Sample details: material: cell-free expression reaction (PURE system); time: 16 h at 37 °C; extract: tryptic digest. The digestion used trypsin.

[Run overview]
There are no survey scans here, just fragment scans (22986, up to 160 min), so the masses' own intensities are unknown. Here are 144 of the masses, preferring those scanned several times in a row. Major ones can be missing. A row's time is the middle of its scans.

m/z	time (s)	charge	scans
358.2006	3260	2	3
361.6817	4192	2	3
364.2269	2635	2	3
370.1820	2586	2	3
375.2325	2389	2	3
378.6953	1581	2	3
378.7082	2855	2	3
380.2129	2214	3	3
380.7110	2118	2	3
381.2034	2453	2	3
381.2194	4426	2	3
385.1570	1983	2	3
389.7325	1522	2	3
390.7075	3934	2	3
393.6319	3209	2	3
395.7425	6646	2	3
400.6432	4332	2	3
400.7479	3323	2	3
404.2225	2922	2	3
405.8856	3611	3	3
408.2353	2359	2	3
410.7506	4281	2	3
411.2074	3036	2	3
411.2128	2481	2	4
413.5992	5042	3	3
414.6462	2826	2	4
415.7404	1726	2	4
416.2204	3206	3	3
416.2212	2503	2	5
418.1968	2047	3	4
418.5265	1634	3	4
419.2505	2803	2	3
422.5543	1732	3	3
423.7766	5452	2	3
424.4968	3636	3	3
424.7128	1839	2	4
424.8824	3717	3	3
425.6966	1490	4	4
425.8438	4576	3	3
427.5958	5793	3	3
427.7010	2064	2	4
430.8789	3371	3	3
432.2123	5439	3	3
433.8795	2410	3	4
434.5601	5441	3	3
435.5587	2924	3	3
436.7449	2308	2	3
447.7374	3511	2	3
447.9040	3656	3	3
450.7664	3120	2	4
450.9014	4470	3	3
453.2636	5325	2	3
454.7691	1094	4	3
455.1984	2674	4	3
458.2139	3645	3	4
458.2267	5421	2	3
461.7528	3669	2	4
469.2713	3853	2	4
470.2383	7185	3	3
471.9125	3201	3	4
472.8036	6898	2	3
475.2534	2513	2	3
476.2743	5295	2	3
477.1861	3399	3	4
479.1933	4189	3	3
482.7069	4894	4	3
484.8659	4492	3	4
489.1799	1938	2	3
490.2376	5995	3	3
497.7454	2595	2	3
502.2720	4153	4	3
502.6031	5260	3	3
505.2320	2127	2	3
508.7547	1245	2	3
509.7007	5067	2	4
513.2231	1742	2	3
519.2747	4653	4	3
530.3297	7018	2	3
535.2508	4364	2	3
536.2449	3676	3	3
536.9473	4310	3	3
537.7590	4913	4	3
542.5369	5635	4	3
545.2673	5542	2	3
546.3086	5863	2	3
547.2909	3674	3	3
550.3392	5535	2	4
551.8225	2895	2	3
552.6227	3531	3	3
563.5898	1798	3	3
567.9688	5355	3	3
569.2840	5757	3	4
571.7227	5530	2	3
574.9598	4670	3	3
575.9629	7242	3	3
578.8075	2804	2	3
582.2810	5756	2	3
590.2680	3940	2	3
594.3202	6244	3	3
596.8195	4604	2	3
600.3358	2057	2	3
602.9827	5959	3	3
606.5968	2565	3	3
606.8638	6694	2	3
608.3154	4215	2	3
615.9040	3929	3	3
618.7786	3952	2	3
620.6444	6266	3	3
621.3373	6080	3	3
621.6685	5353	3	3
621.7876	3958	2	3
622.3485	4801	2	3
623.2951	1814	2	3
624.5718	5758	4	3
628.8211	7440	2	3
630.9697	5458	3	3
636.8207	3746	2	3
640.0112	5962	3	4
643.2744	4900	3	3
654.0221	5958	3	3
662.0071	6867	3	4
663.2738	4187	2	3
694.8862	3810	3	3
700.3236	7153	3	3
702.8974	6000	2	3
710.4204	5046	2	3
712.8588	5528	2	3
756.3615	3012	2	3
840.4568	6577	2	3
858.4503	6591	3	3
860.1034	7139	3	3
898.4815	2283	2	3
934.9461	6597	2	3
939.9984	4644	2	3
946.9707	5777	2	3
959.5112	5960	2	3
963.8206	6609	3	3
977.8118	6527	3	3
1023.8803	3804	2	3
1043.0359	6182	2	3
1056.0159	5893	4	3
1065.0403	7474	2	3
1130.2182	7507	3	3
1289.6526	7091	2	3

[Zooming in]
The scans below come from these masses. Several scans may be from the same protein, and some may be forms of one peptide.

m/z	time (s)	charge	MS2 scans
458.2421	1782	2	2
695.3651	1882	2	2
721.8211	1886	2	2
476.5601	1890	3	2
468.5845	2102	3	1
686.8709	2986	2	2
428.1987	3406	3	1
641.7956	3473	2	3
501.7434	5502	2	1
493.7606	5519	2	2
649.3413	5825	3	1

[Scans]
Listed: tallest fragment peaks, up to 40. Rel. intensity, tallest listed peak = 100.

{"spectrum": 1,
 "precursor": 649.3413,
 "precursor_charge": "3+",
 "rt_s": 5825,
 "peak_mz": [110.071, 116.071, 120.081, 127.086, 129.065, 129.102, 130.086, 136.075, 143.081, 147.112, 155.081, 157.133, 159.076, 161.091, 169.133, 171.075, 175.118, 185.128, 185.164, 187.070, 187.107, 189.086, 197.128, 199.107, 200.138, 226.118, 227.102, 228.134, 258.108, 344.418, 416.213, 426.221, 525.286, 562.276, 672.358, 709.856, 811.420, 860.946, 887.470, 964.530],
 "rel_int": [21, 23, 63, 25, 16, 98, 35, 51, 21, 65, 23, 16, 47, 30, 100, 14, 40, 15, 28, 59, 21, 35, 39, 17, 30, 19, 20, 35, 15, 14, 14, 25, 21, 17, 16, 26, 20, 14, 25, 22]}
Annotated peaks: {"imm F": 120.081, "b2": 129.065, "y1-H2O": 129.102, "y1-NH3": 130.086, "y1": 147.112, "b3": 226.118, "y14++": 811.420, "y15++": 860.946, "y8": 964.530}
Suggested sequence: AGPVEAAEEKTEFDVILK
Probability correct: 0.90
Alternative assignments: none found
Protein: Large ribosomal subunit protein bL12 (rplL, P0A7K4, Escherichia coli)

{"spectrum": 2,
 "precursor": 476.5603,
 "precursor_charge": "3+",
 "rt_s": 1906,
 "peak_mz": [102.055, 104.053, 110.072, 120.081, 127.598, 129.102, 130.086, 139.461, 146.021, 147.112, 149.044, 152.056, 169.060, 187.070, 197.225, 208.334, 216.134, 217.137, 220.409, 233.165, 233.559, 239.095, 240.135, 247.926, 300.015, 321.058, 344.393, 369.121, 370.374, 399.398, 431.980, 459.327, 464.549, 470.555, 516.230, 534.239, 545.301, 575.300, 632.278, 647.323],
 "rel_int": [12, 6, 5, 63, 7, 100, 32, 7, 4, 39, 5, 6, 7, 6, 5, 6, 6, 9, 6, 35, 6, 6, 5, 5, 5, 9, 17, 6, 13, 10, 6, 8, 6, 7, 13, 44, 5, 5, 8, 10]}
Annotated peaks: {"a1": 102.055, "y1-H2O": 129.102, "y1-NH3": 130.086, "y1": 147.112, "b2-H2O": 169.060, "b2": 187.070, "y4": 459.327, "p-H2O+++": 470.555, "b12-H2O++": 632.278}
Suggested sequence: EGVSKDDAEALKK with a calcium ion in place of two protons (+37.947 Da); the site is not settled
Probability correct: 0.40
Alternative assignments: none found
Protein: Large ribosomal subunit protein bL12 (rplL, P0A7K4, Escherichia coli), if the peptide is right

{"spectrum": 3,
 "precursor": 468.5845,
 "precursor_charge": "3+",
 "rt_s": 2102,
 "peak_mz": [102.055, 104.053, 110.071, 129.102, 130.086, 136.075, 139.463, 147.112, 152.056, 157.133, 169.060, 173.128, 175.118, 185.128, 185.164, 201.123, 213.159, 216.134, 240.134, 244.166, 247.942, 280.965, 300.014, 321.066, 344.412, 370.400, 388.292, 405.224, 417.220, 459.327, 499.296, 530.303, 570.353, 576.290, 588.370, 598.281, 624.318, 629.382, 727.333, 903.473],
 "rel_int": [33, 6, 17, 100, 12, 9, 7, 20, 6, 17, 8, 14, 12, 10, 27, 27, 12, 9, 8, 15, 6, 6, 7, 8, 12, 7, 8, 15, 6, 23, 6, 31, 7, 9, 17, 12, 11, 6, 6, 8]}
Annotated peaks: nothing assigned
Suggested sequence: no reliable match

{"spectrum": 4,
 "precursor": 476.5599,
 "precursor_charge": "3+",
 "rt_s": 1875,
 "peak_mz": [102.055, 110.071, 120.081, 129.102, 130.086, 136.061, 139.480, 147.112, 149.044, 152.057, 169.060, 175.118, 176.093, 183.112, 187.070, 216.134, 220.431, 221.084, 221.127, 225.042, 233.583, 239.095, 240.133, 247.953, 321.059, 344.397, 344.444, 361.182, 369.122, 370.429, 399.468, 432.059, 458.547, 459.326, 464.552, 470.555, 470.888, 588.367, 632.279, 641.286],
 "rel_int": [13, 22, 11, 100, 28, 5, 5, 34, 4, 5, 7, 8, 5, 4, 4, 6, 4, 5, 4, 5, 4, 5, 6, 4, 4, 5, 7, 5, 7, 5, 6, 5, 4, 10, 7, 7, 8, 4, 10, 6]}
Annotated peaks: {"a1": 102.055, "y1-H2O": 129.102, "y1-NH3": 130.086, "y1": 147.112, "b2-H2O": 169.060, "b2": 187.070, "y4": 459.326, "p-H2O+++": 470.555, "p-H2O+++ isotope": 470.888, "y5": 588.367, "b12-H2O++": 632.279, "b12++": 641.286}
Suggested sequence: EGVSKDDAEALKK with a calcium ion in place of two protons (+37.947 Da); the site is not settled
Probability correct: 0.40
Alternative assignments: none found
Protein: Large ribosomal subunit protein bL12 (rplL, P0A7K4, Escherichia coli), if the peptide is right

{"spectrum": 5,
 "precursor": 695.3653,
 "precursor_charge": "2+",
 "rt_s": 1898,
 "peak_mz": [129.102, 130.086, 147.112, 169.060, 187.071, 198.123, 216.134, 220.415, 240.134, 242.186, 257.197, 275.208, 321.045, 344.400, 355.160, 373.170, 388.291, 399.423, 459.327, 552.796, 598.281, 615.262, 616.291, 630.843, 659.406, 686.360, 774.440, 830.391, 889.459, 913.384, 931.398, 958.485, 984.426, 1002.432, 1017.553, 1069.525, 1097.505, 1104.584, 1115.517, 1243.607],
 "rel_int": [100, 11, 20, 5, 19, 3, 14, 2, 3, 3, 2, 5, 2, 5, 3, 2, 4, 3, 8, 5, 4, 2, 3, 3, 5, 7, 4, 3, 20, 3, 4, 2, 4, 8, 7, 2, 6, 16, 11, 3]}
Annotated peaks: {"y1-H2O": 129.102, "y1-NH3": 130.086, "y1": 147.112, "b2-H2O": 169.060, "b2": 187.071, "internal SK-H2O": 198.123, "internal SK": 216.134, "internal LK": 242.186, "y2-H2O": 257.197, "y2": 275.208, "b4-H2O": 355.160, "b4": 373.170, "y3": 388.291, "y4": 459.327, "y10++": 552.796, "b6-H2O": 598.281, "b6": 616.291, "y12++": 630.843, "y6": 659.406, "p-H2O++": 686.360, "y7": 774.440, "y8": 889.459, "b9-H2O": 913.384, "b9": 931.398, "b10-H2O": 984.426, "b10": 1002.432, "y9": 1017.553, "b11-H2O": 1097.505, "y10": 1104.584, "b11": 1115.517, "b12": 1243.607}
Suggested sequence: EGVSKDDAEALKK
Probability correct: 0.99
Alternative assignments: none found
Protein: Large ribosomal subunit protein bL12 (rplL, P0A7K4, Escherichia coli)

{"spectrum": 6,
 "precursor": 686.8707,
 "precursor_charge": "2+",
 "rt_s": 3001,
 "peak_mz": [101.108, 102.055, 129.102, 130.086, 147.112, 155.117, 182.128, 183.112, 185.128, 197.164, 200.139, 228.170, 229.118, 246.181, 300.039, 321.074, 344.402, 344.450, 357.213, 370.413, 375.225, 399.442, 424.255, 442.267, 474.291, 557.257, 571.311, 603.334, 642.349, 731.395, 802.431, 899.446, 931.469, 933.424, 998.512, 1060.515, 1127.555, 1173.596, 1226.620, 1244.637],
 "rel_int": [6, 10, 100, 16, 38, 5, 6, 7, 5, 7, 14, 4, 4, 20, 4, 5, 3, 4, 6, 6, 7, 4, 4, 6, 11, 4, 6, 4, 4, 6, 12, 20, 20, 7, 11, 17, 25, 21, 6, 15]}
Annotated peaks: {"a1": 101.108, "imm E": 102.055, "y1-H2O": 129.102, "y1-NH3": 130.086, "y1": 147.112, "b2-H2O": 182.128, "b2-NH3": 183.112, "internal AL": 185.128, "b2": 200.139, "y2-H2O": 228.170, "internal EV": 229.118, "y2": 246.181, "y3-H2O": 357.213, "y3": 375.225, "b4-H2O": 424.255, "b4": 442.267, "y4": 474.291, "b5": 571.311, "y5": 603.334, "b6": 642.349, "y7": 731.395, "y8": 802.431, "b9": 899.446, "y9": 931.469, "b10": 998.512, "y10": 1060.515, "b11": 1127.555, "y11": 1173.596, "b12": 1226.620, "y12": 1244.637}
Suggested sequence: KALEEAGAEVEVK
Probability correct: 0.99
Alternative assignments: none found
Protein: Large ribosomal subunit protein bL12 (rplL, P0A7K4, Escherichia coli)

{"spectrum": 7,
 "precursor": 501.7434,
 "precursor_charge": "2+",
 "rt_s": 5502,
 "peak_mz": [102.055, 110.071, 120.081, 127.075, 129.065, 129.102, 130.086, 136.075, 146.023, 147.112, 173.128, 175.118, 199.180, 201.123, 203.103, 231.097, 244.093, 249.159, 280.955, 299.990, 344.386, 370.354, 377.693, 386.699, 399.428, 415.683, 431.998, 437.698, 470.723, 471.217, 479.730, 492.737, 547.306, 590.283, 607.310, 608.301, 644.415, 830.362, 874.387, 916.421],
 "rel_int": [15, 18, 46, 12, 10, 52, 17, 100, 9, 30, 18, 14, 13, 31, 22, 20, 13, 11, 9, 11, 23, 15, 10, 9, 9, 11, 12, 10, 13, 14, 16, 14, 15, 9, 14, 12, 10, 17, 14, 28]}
Annotated peaks: nothing assigned
Suggested sequence: none found

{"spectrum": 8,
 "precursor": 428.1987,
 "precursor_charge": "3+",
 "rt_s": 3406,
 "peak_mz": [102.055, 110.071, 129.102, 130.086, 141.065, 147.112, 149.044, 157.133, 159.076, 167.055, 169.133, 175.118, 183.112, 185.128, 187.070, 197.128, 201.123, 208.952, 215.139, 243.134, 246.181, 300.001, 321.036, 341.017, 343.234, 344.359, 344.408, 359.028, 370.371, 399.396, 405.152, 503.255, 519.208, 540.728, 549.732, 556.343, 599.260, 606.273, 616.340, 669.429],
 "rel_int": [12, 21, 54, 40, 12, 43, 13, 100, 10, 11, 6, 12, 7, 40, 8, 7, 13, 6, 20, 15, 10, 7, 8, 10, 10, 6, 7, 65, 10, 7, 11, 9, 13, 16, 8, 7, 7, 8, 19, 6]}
Annotated peaks: {"imm E": 102.055, "y1-H2O": 129.102, "y1-NH3": 130.086, "y1": 147.112, "a2": 157.133, "b2": 185.128, "y2": 246.181, "y10-H2O++": 540.728, "y10++": 549.732, "y11++": 606.273}
Suggested sequence: ALEEAGAEVEVK with a calcium ion in place of two protons (+37.947 Da) (unlocalised)
Probability correct: 0.40
Alternative assignments: none found
Protein: Large ribosomal subunit protein bL12 (rplL, P0A7K4, Escherichia coli), if the peptide is right

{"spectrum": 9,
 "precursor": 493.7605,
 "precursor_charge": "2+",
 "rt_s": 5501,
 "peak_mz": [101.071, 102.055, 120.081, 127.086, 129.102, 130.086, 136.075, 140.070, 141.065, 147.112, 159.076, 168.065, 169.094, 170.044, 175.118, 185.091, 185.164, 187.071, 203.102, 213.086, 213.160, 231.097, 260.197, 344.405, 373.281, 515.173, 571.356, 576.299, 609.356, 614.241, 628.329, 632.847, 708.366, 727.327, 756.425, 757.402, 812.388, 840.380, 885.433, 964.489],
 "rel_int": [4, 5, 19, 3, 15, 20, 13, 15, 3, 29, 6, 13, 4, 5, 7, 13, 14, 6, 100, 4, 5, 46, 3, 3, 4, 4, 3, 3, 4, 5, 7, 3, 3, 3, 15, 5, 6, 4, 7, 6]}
Annotated peaks: {"imm E": 102.055, "imm F": 120.081, "y1-H2O": 129.102, "y1-NH3": 130.086, "y1": 147.112, "internal VI-CO": 185.164, "a2": 203.102, "b2-H2O": 213.086, "internal VI": 213.160, "b2": 231.097, "y2": 260.197, "y3": 373.281, "b4": 515.173, "y5": 609.356, "b5": 614.241, "b6": 727.327, "y6": 756.425}
Suggested sequence: TEFDVILK, carrying a sodium ion in place of a proton (+21.982 Da) at an undetermined site
Probability correct: 0.90
Alternative assignments: none found
Protein: Large ribosomal subunit protein bL12 (rplL, P0A7K4, Escherichia coli)

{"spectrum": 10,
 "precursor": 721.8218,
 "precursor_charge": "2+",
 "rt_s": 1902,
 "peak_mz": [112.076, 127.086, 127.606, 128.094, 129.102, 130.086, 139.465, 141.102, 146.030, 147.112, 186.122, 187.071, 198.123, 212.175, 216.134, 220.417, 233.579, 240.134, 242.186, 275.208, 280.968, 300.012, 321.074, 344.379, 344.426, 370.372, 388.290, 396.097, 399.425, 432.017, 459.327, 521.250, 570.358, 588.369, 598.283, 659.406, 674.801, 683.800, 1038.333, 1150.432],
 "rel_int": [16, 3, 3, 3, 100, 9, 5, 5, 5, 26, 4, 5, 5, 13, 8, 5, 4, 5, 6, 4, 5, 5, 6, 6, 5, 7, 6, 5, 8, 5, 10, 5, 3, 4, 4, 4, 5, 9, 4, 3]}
Relative to scan 5, the neutral mass is about 52.91 Da heavier. The peaks in common include scan 5's b2, y1, y2, y3, y4 and y6.
Annotated peaks: {"y1-H2O": 129.102, "y1-NH3": 130.086, "y1": 147.112, "b2": 187.071, "y2": 275.208, "y3": 388.290, "y4": 459.327, "y5-H2O": 570.358, "y5": 588.369, "y6": 659.406}
Suggested sequence: EGVSKDDAEALKK and an iron(III) ion in place of three protons (+52.911 Da), position not fixed by the fragments
Probability correct: 0.90
Alternative assignments: none found
Protein: Large ribosomal subunit protein bL12 (rplL, P0A7K4, Escherichia coli)

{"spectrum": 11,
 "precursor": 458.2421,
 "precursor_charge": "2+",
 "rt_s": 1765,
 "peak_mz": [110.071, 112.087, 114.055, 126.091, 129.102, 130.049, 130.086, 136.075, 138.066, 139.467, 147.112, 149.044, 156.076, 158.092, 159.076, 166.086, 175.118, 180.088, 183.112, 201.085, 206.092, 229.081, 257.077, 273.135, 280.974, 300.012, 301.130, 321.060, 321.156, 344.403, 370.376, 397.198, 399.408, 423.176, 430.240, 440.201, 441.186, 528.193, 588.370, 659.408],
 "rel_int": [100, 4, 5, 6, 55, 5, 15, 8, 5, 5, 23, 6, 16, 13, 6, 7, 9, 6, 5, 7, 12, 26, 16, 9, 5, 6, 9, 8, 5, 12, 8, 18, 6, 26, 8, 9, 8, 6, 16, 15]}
Compared with scan 5, the neutral mass is about 474.25 Da lighter. The peaks in common include that scan's y1 and y6. Shifted by that mass: scan 5's b10 to 528.193 (b5 here).
Annotated peaks: {"a1": 114.055, "y1-H2O": 129.102, "y1-NH3": 130.086, "y1": 147.112, "a2": 229.081, "b2": 257.077, "b5": 528.193, "y5": 588.370, "y6": 659.408}
Suggested sequence: (+26.02)-DDAEALKK
Probability correct: 0.85
Alternative assignments: none found
Protein: Large ribosomal subunit protein bL12 (rplL, P0A7K4, Escherichia coli)

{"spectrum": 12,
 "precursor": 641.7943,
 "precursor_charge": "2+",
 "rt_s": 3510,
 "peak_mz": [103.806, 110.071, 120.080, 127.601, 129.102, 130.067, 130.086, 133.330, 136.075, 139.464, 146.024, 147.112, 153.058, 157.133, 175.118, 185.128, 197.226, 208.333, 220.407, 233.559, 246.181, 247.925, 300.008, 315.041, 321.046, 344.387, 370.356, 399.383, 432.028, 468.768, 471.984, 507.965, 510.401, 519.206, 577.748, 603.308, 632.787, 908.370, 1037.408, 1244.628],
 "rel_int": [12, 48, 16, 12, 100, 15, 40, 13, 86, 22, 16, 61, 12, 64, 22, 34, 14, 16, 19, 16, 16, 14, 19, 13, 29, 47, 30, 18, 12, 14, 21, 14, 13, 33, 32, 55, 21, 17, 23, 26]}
Annotated peaks: {"y1-H2O": 129.102, "y1-NH3": 130.086, "y1": 147.112, "a2": 157.133, "b2": 185.128, "y2": 246.181, "p-H2O++": 632.787, "b9": 908.370, "b10": 1037.408}
Suggested sequence: ALEEAGAEVEVK, carrying a calcium ion in place of two protons (+37.947 Da) at an undetermined site
Probability correct: 0.35
Alternative assignments: none found
Protein: Large ribosomal subunit protein bL12 (rplL, P0A7K4, Escherichia coli), if the peptide is right

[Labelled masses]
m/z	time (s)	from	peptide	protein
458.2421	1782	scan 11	(+26.02)-DDAEALKK	rplL
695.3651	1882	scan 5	EGVSKDDAEALKK	rplL
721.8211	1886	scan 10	EGVSKDDAEALKK, carrying an iron(III) ion in place of three protons (+52.911 Da) at an undetermined site	rplL
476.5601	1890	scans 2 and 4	EGVSKDDAEALKK plus a calcium ion in place of two protons (+37.947 Da), site not determined (only a guess)	rplL, if the peptide is right
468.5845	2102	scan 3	unassigned	-
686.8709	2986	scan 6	KALEEAGAEVEVK	rplL
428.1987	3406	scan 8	ALEEAGAEVEVK + a calcium ion in place of two protons (+37.947 Da) (site open) (only a guess)	rplL, if the peptide is right
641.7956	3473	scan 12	ALEEAGAEVEVK, carrying a calcium ion in place of two protons (+37.947 Da) at an undetermined site (only a guess)	rplL, if the peptide is right
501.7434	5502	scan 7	unassigned	-
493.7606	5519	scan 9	TEFDVILK and a sodium ion in place of a proton (+21.982 Da), position not fixed by the fragments	rplL
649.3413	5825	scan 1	AGPVEAAEEKTEFDVILK	rplL

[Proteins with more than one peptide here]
- Scans 1, 5, 6, 9, 10 and 11: 5 peptides of Large ribosomal subunit protein bL12 (rplL, P0A7K4, Escherichia coli). These scans cover residues 43-60 and 97-121 of its 121 residues. Scans 2, 4, 8 and 12 may belong here too.